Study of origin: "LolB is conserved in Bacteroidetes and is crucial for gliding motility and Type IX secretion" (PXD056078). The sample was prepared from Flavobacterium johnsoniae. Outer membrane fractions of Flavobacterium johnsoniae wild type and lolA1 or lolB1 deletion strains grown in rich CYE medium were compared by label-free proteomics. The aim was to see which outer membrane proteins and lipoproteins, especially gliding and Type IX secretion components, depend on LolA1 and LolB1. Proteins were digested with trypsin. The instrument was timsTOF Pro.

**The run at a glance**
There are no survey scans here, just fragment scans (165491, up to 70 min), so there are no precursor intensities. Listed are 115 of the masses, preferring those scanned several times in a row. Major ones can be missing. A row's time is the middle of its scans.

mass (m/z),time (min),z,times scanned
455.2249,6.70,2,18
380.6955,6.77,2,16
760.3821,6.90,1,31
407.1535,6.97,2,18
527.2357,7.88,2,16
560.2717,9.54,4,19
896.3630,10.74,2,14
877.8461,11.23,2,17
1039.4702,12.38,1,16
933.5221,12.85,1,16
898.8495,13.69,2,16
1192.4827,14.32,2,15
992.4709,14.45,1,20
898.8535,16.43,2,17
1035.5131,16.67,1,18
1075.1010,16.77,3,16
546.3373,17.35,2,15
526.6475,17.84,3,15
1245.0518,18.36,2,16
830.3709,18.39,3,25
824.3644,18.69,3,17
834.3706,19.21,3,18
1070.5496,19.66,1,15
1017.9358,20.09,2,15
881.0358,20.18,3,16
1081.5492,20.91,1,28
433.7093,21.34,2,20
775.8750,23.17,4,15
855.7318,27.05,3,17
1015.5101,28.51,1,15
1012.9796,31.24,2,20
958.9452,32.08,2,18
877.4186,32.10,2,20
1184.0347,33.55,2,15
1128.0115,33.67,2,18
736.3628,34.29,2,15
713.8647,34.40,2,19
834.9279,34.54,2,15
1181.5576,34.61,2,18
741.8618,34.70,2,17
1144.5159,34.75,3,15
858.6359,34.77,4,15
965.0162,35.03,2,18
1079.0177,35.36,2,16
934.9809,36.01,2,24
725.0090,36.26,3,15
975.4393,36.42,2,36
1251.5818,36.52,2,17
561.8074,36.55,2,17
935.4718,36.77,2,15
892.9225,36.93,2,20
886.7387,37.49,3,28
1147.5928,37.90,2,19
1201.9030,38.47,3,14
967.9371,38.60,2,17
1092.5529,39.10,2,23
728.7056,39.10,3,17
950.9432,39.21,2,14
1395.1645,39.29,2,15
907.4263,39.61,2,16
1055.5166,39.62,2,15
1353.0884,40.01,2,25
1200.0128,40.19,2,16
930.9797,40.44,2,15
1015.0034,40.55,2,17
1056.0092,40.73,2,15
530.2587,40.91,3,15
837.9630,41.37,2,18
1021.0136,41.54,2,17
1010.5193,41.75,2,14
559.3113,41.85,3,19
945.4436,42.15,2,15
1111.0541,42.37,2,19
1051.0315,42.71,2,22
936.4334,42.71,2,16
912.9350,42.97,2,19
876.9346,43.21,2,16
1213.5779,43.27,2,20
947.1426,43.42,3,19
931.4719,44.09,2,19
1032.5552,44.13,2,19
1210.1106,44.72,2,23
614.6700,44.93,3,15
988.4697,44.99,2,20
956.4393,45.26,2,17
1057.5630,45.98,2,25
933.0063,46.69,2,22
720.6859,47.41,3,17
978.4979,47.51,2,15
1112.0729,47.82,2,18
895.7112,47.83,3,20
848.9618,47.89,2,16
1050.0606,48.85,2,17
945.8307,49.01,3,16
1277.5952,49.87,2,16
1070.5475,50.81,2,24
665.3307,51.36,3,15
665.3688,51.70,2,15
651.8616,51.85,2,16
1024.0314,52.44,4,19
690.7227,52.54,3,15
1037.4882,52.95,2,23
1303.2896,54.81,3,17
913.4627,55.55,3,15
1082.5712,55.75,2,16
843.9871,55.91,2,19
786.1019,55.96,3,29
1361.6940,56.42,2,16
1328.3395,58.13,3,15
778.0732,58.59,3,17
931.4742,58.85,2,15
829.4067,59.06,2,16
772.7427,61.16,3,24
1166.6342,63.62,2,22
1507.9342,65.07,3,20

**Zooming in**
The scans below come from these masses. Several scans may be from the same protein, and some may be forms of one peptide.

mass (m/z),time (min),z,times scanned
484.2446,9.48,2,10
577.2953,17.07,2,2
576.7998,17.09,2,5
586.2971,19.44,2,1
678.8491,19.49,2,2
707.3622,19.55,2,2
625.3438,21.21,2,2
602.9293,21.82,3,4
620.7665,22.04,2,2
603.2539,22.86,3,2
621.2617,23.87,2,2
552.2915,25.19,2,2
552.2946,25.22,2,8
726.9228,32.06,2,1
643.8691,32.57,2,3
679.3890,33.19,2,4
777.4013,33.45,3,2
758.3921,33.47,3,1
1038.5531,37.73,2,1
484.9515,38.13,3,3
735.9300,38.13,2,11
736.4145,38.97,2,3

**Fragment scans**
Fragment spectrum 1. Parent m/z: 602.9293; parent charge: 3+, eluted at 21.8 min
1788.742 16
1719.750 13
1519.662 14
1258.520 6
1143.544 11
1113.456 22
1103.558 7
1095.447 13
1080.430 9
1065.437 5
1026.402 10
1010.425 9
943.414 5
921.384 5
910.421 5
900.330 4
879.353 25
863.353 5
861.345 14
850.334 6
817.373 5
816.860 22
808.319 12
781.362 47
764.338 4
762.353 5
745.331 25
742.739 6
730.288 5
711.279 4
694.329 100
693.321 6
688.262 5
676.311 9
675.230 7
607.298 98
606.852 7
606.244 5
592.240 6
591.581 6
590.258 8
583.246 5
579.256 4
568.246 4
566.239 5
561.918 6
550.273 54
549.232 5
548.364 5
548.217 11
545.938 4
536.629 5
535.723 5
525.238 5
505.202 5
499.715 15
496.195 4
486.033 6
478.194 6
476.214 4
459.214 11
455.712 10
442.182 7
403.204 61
Peak identities: y4 = 403.204; y5 +F = 550.273; y6 +G = 607.298; y7 +S = 694.329; y8 +S = 781.362; y16++ = 816.860; y17 +S = 1719.750; b5 = 549.232; b9 = 879.353; b11 +FS = 1113.456; y6-NH3 = 590.258; y7-H2O = 676.311; y8-NH3 = 764.338; y9-H2O = 910.421; y9-H2O++ = 455.712; y10-NH3++ = 499.715; b9-H2O = 861.345; b10-NH3++ = 505.202; b11-H2O = 1095.447; b11-H2O++ = 548.217; b12-NH3++ = 592.240; b17-NH3++ = 808.319
Top hit: SSDMKEGGSFSSGFGNGR
Probability: 99%
Protein: SusC-like TonB-dependent receptor (Fjoh_0736, A5FLZ8)

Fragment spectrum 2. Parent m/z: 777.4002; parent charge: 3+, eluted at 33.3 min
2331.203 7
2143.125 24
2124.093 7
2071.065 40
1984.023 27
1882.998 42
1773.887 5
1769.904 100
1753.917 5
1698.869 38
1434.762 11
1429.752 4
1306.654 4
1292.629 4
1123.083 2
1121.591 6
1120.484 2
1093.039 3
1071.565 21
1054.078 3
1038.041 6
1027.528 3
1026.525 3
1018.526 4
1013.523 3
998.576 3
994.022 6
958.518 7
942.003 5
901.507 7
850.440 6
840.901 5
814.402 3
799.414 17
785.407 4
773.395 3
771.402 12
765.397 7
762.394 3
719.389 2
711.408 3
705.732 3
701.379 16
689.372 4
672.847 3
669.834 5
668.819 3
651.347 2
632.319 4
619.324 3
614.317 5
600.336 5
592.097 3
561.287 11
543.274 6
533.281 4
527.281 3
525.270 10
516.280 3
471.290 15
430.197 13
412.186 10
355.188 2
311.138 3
Peak identities: y4 = 471.290; y5 +E = 600.336; y6 +T = 701.379; y8 +SL = 901.507; y9 +G = 958.518; y10 +Y = 1121.591; y12 +QK[+57.0215] = 1434.762; y13++ +Y = 799.414; y14 +T = 1698.869; y15 +A = 1769.904; y16 +I = 1882.998; y16++ = 942.003; y17 +T = 1984.023; y18 +S = 2071.065; y19++ +A = 1071.565; b6 = 561.287; b7 +A = 632.319; y18-NH3++ = 1027.528; y19-H2O = 2124.093; b5-H2O = 430.197; b6-H2O = 543.274; b7-H2O = 614.317; precursor-H2O+++ = 771.402
Top hit: STASTIATYQK[+57.0215]YGSLTEPNIK
Probability: 70%
Other candidates: other (30%)
Protein: SusC-like TonB-dependent receptor (Fjoh_0736, A5FLZ8), if the peptide is right

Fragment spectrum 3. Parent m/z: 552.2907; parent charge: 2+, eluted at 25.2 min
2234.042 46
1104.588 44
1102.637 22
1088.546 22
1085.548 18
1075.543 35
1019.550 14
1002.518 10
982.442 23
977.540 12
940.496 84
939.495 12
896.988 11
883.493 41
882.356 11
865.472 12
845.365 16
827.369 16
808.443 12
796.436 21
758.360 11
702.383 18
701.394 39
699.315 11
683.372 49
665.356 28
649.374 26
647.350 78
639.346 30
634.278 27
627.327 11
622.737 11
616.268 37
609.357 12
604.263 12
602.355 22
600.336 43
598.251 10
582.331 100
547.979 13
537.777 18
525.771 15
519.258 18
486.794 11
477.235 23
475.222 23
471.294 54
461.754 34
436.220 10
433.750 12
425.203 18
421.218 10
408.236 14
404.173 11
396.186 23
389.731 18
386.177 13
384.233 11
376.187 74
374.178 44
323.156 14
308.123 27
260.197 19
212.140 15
Peak identities: no ion series assigned
Top hit: no confident match

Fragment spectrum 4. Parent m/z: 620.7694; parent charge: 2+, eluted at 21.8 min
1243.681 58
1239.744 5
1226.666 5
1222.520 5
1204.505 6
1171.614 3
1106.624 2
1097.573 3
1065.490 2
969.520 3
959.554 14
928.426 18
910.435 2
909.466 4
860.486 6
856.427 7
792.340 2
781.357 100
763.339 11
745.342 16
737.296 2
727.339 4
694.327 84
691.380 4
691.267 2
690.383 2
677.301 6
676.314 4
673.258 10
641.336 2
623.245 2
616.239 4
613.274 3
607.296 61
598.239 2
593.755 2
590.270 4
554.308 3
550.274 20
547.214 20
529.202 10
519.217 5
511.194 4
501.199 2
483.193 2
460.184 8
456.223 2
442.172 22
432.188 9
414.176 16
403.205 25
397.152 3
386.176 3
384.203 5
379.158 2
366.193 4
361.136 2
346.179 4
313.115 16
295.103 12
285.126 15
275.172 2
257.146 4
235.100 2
Peak identities: y3 +NGR = 346.179; y4 +G = 403.205; y5 +F = 550.274; y6 +G = 607.296; y7 +S = 694.327; y8 +S = 781.357; y9 +F = 928.426; b4 = 313.115; b5 +F = 460.184; b6 +S = 547.214; b8 +SG = 691.267; y4-NH3 = 386.176; y6-NH3 = 590.270; y7-H2O = 676.314; y7-NH3 = 677.301; y8-H2O = 763.339; b4-H2O = 295.103; b5-H2O = 442.172; b6-H2O = 529.202; b7-H2O = 616.239; b8-H2O = 673.258; a5 = 432.188; a6 = 519.217
Top hit: EGGS[-18.0106]FSSGFGNGR
Probability: 50%
Other candidates: E[-18.0106]GGSFSSGFGNGR (40%); other (10%)
Positional isomers that this scan does not fully resolve.
Protein: SusC-like TonB-dependent receptor (Fjoh_0736, A5FLZ8)

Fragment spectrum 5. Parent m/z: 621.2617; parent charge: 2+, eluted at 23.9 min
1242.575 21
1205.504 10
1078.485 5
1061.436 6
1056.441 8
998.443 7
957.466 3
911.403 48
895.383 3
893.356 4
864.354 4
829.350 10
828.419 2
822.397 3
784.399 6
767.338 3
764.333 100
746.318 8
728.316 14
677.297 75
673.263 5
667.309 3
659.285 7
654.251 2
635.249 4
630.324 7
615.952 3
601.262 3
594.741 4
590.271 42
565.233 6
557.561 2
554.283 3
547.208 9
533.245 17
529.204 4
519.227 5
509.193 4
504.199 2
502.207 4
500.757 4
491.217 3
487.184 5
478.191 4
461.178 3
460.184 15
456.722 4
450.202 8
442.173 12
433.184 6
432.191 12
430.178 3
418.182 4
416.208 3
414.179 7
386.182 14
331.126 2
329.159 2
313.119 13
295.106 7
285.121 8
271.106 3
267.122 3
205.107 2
Peak identities: y3 +N[-17.0265]GR = 329.159; y4 +G = 386.182; y5 +F = 533.245; y6 +G = 590.271; y7 +S = 677.297; y8 +S = 764.333; y9 +F = 911.403; y10 +S = 998.443; b4 = 331.126; b5 +F = 478.191; b6 +S = 565.233; y7-H2O = 659.285; y8-H2O = 746.318; y11-H2O++ = 519.227; b4-H2O = 313.119; b5-H2O = 460.184; b6-H2O = 547.208; a5 = 450.202
Top hit: EGGSFSSGFGN[-17.0265]GR
Probability: 70%
Other candidates: other (30%)
Protein: SusC-like TonB-dependent receptor (Fjoh_0736, A5FLZ8), if the peptide is right

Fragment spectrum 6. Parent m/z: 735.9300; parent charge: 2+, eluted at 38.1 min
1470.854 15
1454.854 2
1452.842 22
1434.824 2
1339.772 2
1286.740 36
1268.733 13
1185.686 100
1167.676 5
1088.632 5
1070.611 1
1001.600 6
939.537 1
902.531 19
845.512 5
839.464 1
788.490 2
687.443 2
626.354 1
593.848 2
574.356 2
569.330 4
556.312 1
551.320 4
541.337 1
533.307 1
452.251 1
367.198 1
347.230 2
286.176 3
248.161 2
Peak identities: y2 +TK = 248.161; y3 +V = 347.230; y5 +NI = 574.356; y6 +I = 687.443; y7 +T = 788.490; y8 +G = 845.512; y9 +G = 902.531; y10 +V = 1001.600; y11 +S = 1088.632; y12 +P = 1185.686; y13 +T = 1286.740; b3 +LAT = 286.176; b6 +PSV = 569.330; b7 +G = 626.354; y12-H2O = 1167.676; y13-H2O = 1268.733; y14-H2O = 1339.772; b5-H2O = 452.251; b6-H2O = 551.320; a6 = 541.337; precursor = 1470.854
Top hit: LATPSVGGTINIVTK
Probability: 99%
Protein: SusC-like TonB-dependent receptor (Fjoh_0736, A5FLZ8)

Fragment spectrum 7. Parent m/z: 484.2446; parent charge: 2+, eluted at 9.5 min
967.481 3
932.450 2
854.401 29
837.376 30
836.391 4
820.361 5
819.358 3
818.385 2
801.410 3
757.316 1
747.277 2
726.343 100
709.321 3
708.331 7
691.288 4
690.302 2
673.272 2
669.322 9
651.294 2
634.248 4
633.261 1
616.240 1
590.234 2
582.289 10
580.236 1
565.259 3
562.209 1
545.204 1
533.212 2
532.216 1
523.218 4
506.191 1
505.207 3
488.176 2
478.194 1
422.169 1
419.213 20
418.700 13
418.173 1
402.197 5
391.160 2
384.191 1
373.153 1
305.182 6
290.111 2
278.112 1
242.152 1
Peak identities: y3 +TGK = 305.182; y5 +YN = 582.289; y6 +S = 669.322; y7 +G = 726.343; y8 +Q = 854.401; b2 +IQ = 242.152; y4-NH3 = 402.197; y5-NH3 = 565.259; y7-H2O = 708.331; y7-NH3 = 709.321; y8-H2O = 836.391; y8-NH3 = 837.376; y8-H2O++ = 418.700; precursor = 967.481; int. YN = 278.112; int. GSYN = 422.169
Top hit: IQGSYNTGK
Probability: 99%
Protein: SusC-like TonB-dependent receptor (Fjoh_0736, A5FLZ8)

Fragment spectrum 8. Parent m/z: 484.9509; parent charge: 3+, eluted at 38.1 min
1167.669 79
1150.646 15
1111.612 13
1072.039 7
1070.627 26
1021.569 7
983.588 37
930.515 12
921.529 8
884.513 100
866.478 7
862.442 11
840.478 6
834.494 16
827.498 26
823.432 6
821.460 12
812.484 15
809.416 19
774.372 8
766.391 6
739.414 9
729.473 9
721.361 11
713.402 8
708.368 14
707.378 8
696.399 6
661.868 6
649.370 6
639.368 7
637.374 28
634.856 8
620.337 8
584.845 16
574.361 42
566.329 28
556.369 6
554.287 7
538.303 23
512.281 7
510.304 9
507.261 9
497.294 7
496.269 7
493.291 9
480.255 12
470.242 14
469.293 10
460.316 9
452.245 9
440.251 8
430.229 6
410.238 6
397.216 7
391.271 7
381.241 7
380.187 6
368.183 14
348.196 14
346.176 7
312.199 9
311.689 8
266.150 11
Compared with scan 6, the neutral mass is about 18.01 Da lighter. The peaks in common include that scan's y5. Moved by the same mass: scan 6's y8 to 827.498, y9 to 884.513, y10 to 983.588, y11 to 1070.627, y12 to 1167.669.
Peak identities: y4 = 460.316; y5 +N = 574.361; y8 +GT[-18.0106]I = 827.498; y9 +G = 884.513; y10 +V = 983.588; y11 +S = 1070.627; y12 +P = 1167.669; y13++ +T = 634.856; y12-NH3 = 1150.646; y14-NH3++ = 661.868; b5-H2O = 452.245
Top hit: LATPSVGGT[-18.0106]INIVTK
Probability: 85%
Other candidates: other (15%)
Protein: SusC-like TonB-dependent receptor (Fjoh_0736, A5FLZ8)

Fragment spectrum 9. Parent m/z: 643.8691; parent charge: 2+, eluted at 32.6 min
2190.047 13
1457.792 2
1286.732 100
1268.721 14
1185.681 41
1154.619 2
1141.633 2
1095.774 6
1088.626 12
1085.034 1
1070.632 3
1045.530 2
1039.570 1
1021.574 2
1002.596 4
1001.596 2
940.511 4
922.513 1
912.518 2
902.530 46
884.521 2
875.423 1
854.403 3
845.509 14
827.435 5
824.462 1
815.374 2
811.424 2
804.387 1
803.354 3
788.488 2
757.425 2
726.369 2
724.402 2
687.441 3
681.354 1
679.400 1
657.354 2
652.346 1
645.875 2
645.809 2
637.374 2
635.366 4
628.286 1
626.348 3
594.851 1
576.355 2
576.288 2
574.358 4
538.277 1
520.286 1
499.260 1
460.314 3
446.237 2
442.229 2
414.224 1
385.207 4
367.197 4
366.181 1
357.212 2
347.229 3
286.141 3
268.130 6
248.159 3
Compared with scan 6, the neutral mass is about 184.12 Da lighter. Shared peaks include scan 6's y5, y6, y7, y8, y9, y10, y11 and y12. Shifted by that mass: that scan's b6 to 385.207 (b4 here), b7 to 442.229 (b5 here).
Peak identities: y2 +TK = 248.159; y3 +V = 347.229; y4 +I = 460.314; y5 +N = 574.358; y6 +I = 687.441; y7 +T = 788.488; y8 +G = 845.509; y9 +G = 902.530; y10 +V = 1001.596; y11 +S = 1088.626; y12 +P = 1185.681; b3 +TPS = 286.141; b4 +V = 385.207; b5 +G = 442.229; b6 +G = 499.260; b9 +TIN = 827.435; b10 +I = 940.511; b11 +V = 1039.570; y9-H2O = 884.521; y11-H2O = 1070.632; b3-H2O = 268.130; b4-H2O = 367.197; b10-H2O = 922.513; b11-H2O = 1021.574; a4 = 357.212; a10 = 912.518; precursor-NH3++ = 635.366; precursor = 1286.732
Top hit: TPSVGGTINIVTK
Probability: 99%
Protein: SusC-like TonB-dependent receptor (Fjoh_0736, A5FLZ8)

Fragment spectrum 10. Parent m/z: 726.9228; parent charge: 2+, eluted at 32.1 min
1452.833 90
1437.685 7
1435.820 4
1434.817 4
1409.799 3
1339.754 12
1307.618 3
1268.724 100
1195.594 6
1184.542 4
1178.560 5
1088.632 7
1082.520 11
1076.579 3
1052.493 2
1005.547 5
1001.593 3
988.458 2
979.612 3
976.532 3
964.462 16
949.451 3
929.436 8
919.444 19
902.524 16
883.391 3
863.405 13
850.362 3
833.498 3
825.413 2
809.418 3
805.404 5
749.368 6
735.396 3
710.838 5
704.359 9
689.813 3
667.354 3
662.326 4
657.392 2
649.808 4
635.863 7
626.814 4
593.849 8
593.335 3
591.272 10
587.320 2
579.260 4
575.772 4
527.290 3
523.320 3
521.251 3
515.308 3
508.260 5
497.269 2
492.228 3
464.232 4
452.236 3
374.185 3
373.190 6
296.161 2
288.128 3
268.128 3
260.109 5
Peak identities: y9 = 902.524; y10 +V = 1001.593; y11 +S = 1088.632; y12++ +P = 593.335; y13 +T[-18.0106] = 1268.724; y14 +A = 1339.754; precursor = 1452.833; int. T[-18.0106]PS = 268.128
Top hit: LAT[-18.0106]PSVGGTINIVTK
Probability: 40%
Other candidates: other (60%)
Protein: SusC-like TonB-dependent receptor (Fjoh_0736, A5FLZ8), if the peptide is right

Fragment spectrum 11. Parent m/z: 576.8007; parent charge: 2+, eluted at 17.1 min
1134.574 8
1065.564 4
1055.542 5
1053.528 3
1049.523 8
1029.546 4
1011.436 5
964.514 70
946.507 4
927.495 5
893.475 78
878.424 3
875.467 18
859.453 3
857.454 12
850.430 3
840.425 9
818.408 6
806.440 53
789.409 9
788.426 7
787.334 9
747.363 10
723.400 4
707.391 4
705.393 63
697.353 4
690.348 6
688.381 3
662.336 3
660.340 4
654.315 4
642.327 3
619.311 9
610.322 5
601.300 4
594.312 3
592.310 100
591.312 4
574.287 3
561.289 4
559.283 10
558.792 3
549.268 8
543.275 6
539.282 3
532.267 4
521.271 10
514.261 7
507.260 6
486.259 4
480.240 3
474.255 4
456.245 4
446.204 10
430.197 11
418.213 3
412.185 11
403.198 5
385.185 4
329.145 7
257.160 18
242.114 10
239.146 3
Peak identities: no ion series assigned
Top hit: not identified

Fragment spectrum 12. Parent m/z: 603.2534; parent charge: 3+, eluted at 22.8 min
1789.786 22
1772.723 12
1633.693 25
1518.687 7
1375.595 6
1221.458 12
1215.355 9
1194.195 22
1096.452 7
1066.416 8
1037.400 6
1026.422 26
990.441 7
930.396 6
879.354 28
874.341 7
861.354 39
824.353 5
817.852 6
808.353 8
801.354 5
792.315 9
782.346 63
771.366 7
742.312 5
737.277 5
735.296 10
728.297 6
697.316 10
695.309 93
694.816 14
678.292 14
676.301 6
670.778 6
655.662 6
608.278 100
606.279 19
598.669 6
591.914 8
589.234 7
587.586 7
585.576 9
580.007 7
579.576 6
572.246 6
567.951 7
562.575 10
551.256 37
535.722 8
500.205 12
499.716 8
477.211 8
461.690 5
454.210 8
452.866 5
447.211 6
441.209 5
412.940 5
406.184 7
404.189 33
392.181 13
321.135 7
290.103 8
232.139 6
Relative to scan 1, this peptide measures about 0.97 Da heavier. Recurring here: scan 1's b9. Shifted by that mass: scan 1's y5 to 551.256, y6 to 608.278, y7 to 695.309, y8 to 782.346.
Peak identities: y2 +GR = 232.139; y4 +GN[+0.9840] = 404.189; y5 +F = 551.256; y6 +G = 608.278; y7 +S = 695.309; y8 +S = 782.346; y15 = 1518.687; y16 +D = 1633.693; b3 +SSD = 290.103; b7 = 735.296; b8 +G = 792.315; b9 +S = 879.354; b10 +F = 1026.422; y7-NH3 = 678.292; y10-H2O++ = 499.716; y10-NH3++ = 500.205; y16-H2O++ = 808.353; b9-H2O = 861.354
Top hit: SSDMKEGGSFSSGFGN[+0.9840]GR
Probability: 95%
Protein: SusC-like TonB-dependent receptor (Fjoh_0736, A5FLZ8)

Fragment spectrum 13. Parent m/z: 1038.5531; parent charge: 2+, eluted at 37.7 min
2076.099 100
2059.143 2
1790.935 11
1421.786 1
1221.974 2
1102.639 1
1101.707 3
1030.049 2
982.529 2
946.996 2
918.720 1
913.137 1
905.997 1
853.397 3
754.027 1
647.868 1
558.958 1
Peak identities: y7 = 853.397; y17 = 1790.935; precursor-NH3++ = 1030.049; precursor = 2076.099
Top hit: LATPSVGGTINIVTK[+57.0215]SSDMK
Probability: 30%
Other candidates: other (70%)
Protein: SusC-like TonB-dependent receptor (Fjoh_0736, A5FLZ8), if the peptide is right

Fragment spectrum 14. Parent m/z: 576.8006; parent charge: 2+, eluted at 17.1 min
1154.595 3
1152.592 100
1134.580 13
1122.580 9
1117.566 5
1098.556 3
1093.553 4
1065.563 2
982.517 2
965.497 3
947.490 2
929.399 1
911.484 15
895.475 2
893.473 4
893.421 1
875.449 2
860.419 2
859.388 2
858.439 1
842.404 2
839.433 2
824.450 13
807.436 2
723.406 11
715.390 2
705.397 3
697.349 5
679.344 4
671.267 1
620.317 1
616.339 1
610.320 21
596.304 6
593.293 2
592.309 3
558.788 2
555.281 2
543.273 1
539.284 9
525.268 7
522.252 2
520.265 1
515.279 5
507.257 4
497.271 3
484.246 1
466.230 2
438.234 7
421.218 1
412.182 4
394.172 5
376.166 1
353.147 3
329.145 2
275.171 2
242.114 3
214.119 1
Peak identities: y2 +QK = 275.171; y3 +Y = 438.234; y4 +T = 539.284; y5 +A = 610.320; y6 +I = 723.406; y7 +T = 824.450; y8 +S = 911.484; y9 +A = 982.517; y10 +T[-18.0106] = 1065.563; b3 +ST[-18.0106]A = 242.114; b4 +S = 329.145; b6 +TI = 543.273; y4-NH3 = 522.252; y5-H2O = 592.309; y5-NH3 = 593.293; y6-H2O = 705.397; y8-H2O = 893.473; y9-NH3 = 965.497; b5-H2O = 412.182; b6-H2O = 525.268; b7-H2O = 596.304; b8-H2O = 697.349; b9-H2O = 860.419; a3 = 214.119; a6 = 515.279; precursor = 1152.592
Top hit: ST[-18.0106]ASTIATYQK
Probability: 65%
Other candidates: S[-18.0106]TASTIATYQK (20%)
Positional isomers that this scan does not fully resolve.
Protein: SusC-like TonB-dependent receptor (Fjoh_0736, A5FLZ8)

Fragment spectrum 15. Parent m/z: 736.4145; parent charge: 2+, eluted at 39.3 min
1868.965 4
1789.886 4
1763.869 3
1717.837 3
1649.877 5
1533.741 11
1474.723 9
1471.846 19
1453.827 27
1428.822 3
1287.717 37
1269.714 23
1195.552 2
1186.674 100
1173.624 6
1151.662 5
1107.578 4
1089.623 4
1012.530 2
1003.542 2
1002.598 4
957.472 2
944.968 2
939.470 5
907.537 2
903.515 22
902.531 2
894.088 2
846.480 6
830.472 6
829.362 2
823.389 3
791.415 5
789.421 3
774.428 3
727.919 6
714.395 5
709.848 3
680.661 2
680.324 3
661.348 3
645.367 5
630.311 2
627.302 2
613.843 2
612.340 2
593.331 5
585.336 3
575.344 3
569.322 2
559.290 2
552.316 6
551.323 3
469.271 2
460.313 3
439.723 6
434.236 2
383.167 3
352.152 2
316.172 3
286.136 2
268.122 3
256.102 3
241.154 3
Relative to scan 6, the neutral mass is about 0.97 Da heavier. Recurring here: that scan's b6. Moved by the same mass: that scan's y8 to 846.480, y9 to 903.515, y11 to 1089.623, y12 to 1186.674, y13 to 1287.717.
Peak identities: y4 = 460.313; y5 +N[+0.9840] = 575.344; y8 +GTI = 846.480; y9 +G = 903.515; y10 +V = 1002.598; y11 +S = 1089.623; y12 +P = 1186.674; y13 +T = 1287.717; b6 = 569.322; b11 = 1012.530; y13-H2O = 1269.714; b6-H2O = 551.323; precursor-NH3++ = 727.919; precursor = 1471.846
Top hit: LATPSVGGTIN[+0.9840]IVTK
Probability: 90%
Protein: SusC-like TonB-dependent receptor (Fjoh_0736, A5FLZ8)

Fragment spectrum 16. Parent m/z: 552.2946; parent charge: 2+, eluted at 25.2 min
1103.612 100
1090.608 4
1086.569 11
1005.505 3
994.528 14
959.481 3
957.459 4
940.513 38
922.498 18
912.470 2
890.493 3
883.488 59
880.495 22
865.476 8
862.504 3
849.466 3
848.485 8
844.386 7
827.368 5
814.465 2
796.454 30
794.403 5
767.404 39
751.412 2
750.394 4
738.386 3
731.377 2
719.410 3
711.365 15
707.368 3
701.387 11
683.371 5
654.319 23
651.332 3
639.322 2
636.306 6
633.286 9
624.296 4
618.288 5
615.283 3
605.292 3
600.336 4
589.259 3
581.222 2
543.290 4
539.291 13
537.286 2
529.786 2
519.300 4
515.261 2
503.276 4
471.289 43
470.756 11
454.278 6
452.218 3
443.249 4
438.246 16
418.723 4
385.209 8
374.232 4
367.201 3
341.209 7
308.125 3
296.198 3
Peak identities: y4 = 471.289; y5 +E = 600.336; y6 +T[-18.0106] = 683.371; y7 +L = 796.454; y8 +S = 883.488; y9 +G = 940.513; y9++ = 470.756; b3 +YGS = 308.125; b6 +LT[-18.0106]E = 633.286; b8 +PN = 844.386; b9 +I = 957.459; y8-H2O = 865.476; y9-H2O = 922.498; b6-H2O = 615.283; b8-NH3 = 827.368; a6 = 605.292; precursor-H2O++ = 543.290
Top hit: YGSLT[-18.0106]EPNIK
Probability: 55%
Other candidates: YGS[-18.0106]LTEPNIK (25%); other (20%)
Positional isomers that this scan does not fully resolve.
Protein: SusC-like TonB-dependent receptor (Fjoh_0736, A5FLZ8), if the peptide is right

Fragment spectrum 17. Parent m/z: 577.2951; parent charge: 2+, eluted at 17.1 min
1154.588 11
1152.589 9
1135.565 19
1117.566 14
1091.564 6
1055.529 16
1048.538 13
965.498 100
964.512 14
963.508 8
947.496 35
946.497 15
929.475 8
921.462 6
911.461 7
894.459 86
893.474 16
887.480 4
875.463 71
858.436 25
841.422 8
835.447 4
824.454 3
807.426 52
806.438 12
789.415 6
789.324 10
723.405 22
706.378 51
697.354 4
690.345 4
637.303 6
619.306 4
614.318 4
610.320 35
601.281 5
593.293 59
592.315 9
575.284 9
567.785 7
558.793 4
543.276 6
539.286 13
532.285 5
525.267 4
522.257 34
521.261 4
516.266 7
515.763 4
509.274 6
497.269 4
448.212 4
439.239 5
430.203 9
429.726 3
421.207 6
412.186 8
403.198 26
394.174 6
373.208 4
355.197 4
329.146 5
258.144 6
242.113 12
Peak identities: no ion series assigned
Top hit: no reliable match

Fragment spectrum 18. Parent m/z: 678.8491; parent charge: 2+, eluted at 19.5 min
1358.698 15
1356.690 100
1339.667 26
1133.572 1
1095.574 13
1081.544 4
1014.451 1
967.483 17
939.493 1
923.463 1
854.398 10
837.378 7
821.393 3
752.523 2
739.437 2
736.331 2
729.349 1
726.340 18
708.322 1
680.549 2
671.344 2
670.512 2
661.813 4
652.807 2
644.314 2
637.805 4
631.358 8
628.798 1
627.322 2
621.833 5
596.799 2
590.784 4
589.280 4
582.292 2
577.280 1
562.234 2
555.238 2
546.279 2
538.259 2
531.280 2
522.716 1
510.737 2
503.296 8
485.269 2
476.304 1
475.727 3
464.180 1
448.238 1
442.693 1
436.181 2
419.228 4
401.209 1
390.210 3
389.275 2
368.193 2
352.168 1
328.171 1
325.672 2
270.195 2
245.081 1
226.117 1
Relative to scan 7, this peptide measures about 389.21 Da heavier. Recurring here: scan 7's y5, y7 and y8. Shifted by that mass: scan 7's b2 to 631.358 (b5 here).
Peak identities: y4 = 419.228; y5 +Y = 582.292; y7 +GS = 726.340; y8 +Q = 854.398; y9 +I = 967.483; y10 +K = 1095.574; y11++ +F = 621.833; b3 +NFK = 390.210; b4 +I = 503.296; b5 +Q = 631.358; b10++ = 577.280; y4-H2O = 401.209; y7-H2O = 708.322; y8-NH3 = 837.378; y9-NH3++ = 475.727; b6-NH3 = 671.344; b11-H2O++ = 596.799; precursor = 1356.690; int. QGSY = 436.181
Top hit: NFKIQGSYNTGK
Probability: 99%
Protein: SusC-like TonB-dependent receptor (Fjoh_0736, A5FLZ8)

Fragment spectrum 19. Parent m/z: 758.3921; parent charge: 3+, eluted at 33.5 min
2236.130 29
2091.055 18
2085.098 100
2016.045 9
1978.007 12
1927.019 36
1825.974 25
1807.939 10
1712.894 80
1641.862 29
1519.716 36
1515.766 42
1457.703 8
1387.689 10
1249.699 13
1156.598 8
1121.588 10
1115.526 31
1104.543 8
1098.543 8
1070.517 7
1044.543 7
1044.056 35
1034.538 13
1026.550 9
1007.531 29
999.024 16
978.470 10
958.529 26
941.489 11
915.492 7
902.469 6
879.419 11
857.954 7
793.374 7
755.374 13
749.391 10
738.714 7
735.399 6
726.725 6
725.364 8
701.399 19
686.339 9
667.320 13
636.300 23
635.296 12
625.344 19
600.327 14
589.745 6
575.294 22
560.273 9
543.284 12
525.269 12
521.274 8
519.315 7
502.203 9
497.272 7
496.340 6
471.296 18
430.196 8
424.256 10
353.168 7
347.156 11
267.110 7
Peak identities: y4 = 471.296; y5 +E = 600.327; y9 = 958.529; y10 +Y = 1121.588; y11 +K = 1249.699; y11++ = 625.344; y14 +TYQ = 1641.862; y15 +A = 1712.894; y16 +I = 1825.974; y17 +T = 1927.019; y18++ +S = 1007.531; y19 +A = 2085.098; b4 = 347.156; y9-NH3 = 941.489; y10-NH3 = 1104.543; y16-H2O = 1807.939; y18-NH3++ = 999.024; y19-NH3++ = 1034.538; b5-H2O = 430.196; b6-H2O = 543.284; int. TYQK = 521.274
Top hit: STASTIATYQKYGSLTEPNIK
Probability: 99%
Protein: SusC-like TonB-dependent receptor (Fjoh_0736, A5FLZ8)

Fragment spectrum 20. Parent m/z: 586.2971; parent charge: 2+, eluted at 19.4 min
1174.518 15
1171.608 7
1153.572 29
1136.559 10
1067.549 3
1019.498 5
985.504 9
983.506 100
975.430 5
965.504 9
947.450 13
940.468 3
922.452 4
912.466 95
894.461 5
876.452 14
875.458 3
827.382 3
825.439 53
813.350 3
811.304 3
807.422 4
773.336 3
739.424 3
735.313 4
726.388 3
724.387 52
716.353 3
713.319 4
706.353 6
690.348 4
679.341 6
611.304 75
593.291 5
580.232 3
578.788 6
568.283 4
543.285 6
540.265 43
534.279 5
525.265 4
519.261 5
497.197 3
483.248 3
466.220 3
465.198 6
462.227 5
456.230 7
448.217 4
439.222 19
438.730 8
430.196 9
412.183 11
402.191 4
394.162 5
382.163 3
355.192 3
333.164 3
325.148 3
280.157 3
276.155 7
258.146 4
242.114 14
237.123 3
Compared with scan 19, the neutral mass is about 1101.57 Da lighter. Shifted by that mass: scan 19's y15 to 611.304 (y5 here), y16 to 724.387 (y6 here), y17 to 825.439 (y7 here), y19 to 983.506 (y9 here).
Peak identities: y2 +Q[+0.9840]K = 276.155; y3 +Y = 439.222; y4 +T = 540.265; y5 +A = 611.304; y6 +I = 724.387; y7 +T = 825.439; y8 +S = 912.466; y9 +A = 983.506; y2-H2O = 258.146; y5-H2O = 593.291; y7-H2O = 807.422; y8-H2O = 894.461; y9-H2O = 965.504; y9-H2O++ = 483.248; b3-H2O = 242.114; b5-H2O = 430.196; int. TYQ[+0.9840] = 394.162; int. ATYQ[+0.9840] = 465.198
Top hit: STASTIATYQ[+0.9840]K
Probability: 99%
Protein: SusC-like TonB-dependent receptor (Fjoh_0736, A5FLZ8)

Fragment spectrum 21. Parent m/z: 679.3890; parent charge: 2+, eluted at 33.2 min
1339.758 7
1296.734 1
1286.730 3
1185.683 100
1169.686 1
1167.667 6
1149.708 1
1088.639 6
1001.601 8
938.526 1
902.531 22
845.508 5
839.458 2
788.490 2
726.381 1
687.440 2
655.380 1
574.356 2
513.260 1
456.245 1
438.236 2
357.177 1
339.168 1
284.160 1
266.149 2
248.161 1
Relative to scan 9, this peptide measures about 71.04 Da heavier. Shared peaks include that scan's y5, y6, y7, y8, y9, y10, y11 and y12. Shifted by that mass: scan 9's b3 to 357.177 (b4 here), b4 to 456.245 (b5 here).
Peak identities: y2 +TK = 248.161; y5 +NIV = 574.356; y6 +I = 687.440; y7 +T = 788.490; y8 +G = 845.508; y9 +G = 902.531; y10 +V = 1001.601; y11 +S = 1088.639; y12 +P = 1185.683; y13 +T = 1286.730; b4 = 357.177; b5 +V = 456.245; y12-H2O = 1167.667; b4-H2O = 339.168; b5-H2O = 438.236; int. PSV-H2O = 266.149; int. PSV = 284.160
Top hit: ATPSVGGTINIVTK
Probability: 99%
Protein: SusC-like TonB-dependent receptor (Fjoh_0736, A5FLZ8)

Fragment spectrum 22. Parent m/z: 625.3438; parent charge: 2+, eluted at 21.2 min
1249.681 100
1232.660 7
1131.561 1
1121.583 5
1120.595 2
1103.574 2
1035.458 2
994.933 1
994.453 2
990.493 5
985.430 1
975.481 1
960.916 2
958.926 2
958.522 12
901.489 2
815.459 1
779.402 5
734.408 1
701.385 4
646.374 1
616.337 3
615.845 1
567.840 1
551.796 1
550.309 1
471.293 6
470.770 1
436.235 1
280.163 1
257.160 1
Compared with scan 19, this peptide measures about 1023.48 Da lighter. The peaks in common include scan 19's y4, y9 and y10.
Peak identities: y4 = 471.293; y6 +TE = 701.385; y8 +SL = 901.489; y9 +G = 958.522; y10 +Y = 1121.583; b7 = 779.402; b9 +PN = 990.493; b10 +I = 1103.574; precursor-H2O++ = 616.337; precursor = 1249.681
Top hit: KYGSLTEPNIK
Probability: 99%
Protein: SusC-like TonB-dependent receptor (Fjoh_0736, A5FLZ8)

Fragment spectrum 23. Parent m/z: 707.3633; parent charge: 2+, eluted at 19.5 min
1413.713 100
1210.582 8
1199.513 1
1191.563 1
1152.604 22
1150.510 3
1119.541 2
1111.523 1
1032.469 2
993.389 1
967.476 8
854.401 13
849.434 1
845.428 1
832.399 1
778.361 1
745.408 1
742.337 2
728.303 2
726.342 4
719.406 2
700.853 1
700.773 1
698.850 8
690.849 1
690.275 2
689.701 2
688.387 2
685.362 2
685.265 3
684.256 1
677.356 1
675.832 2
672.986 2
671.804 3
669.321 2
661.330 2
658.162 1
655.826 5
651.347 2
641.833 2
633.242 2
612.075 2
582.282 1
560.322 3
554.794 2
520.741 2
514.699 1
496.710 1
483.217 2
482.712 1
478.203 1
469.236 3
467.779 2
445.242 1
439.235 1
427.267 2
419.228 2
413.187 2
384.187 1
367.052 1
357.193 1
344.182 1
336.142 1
Compared with scan 18, this peptide measures about 57.03 Da heavier. Shared peaks include that scan's y4, y5, y7, y8 and y9. Shifted by that mass: that scan's b4 to 560.322, b5 to 688.387, y10 to 1152.604.
Peak identities: y4 = 419.228; y5 +Y = 582.282; y6 +S = 669.321; y7 +G = 726.342; y8 +Q = 854.401; y9 +I = 967.476; y10 +K[+57.0215] = 1152.604; b4 = 560.322; b5 +Q = 688.387; b6 +G = 745.408; b10 = 1210.582; y11-NH3++ = 641.833; precursor-NH3++ = 698.850; precursor = 1413.713; int. K[+57.0215]IQ = 427.267
Top hit: NFK[+57.0215]IQGSYNTGK
Probability: 90%
Protein: SusC-like TonB-dependent receptor (Fjoh_0736, A5FLZ8)

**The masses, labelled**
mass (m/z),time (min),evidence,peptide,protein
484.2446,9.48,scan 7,IQGSYNTGK,SusC-like TonB-dependent receptor (A5FLZ8)
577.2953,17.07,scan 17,unknown,-
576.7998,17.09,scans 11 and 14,ST[-18.0106]ASTIATYQK (site uncertain),SusC-like TonB-dependent receptor (A5FLZ8)
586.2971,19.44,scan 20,STASTIATYQ[+0.9840]K,SusC-like TonB-dependent receptor (A5FLZ8)
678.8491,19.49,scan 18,NFKIQGSYNTGK,SusC-like TonB-dependent receptor (A5FLZ8)
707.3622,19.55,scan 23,NFK[+57.0215]IQGSYNTGK,SusC-like TonB-dependent receptor (A5FLZ8)
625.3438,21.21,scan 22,KYGSLTEPNIK,SusC-like TonB-dependent receptor (A5FLZ8)
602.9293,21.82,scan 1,SSDMKEGGSFSSGFGNGR,SusC-like TonB-dependent receptor (A5FLZ8)
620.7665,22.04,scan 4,EGGS[-18.0106]FSSGFGNGR (site uncertain),SusC-like TonB-dependent receptor (A5FLZ8)
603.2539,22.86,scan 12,SSDMKEGGSFSSGFGN[+0.9840]GR,SusC-like TonB-dependent receptor (A5FLZ8)
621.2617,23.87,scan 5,EGGSFSSGFGN[-17.0265]GR (uncertain),"SusC-like TonB-dependent receptor (A5FLZ8), if the peptide is right"
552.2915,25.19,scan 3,unknown,-
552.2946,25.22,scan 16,YGSLT[-18.0106]EPNIK (uncertain),"SusC-like TonB-dependent receptor (A5FLZ8), if the peptide is right"
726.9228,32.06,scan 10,LAT[-18.0106]PSVGGTINIVTK (only a guess),"SusC-like TonB-dependent receptor (A5FLZ8), if the peptide is right"
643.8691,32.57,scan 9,TPSVGGTINIVTK,SusC-like TonB-dependent receptor (A5FLZ8)
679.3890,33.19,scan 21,ATPSVGGTINIVTK,SusC-like TonB-dependent receptor (A5FLZ8)
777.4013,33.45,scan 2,STASTIATYQK[+57.0215]YGSLTEPNIK (uncertain),"SusC-like TonB-dependent receptor (A5FLZ8), if the peptide is right"
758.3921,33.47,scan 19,STASTIATYQKYGSLTEPNIK,SusC-like TonB-dependent receptor (A5FLZ8)
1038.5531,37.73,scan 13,LATPSVGGTINIVTK[+57.0215]SSDMK (only a guess),"SusC-like TonB-dependent receptor (A5FLZ8), if the peptide is right"
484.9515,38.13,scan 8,LATPSVGGT[-18.0106]INIVTK,SusC-like TonB-dependent receptor (A5FLZ8)
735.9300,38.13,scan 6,LATPSVGGTINIVTK,SusC-like TonB-dependent receptor (A5FLZ8)
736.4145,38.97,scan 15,LATPSVGGTIN[+0.9840]IVTK,SusC-like TonB-dependent receptor (A5FLZ8)

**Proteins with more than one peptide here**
- Scans 1, 4, 6, 7, 8, 9, 12, 14, 15, 18, 19, 20, 21, 22 and 23: 10 peptides of SusC-like TonB-dependent receptor (Fjoh_0736, A5FLZ8). These scans cover residues 221-265 and 325-345 of its 942 residues. Scans 2, 5, 10, 13 and 16 may belong here too.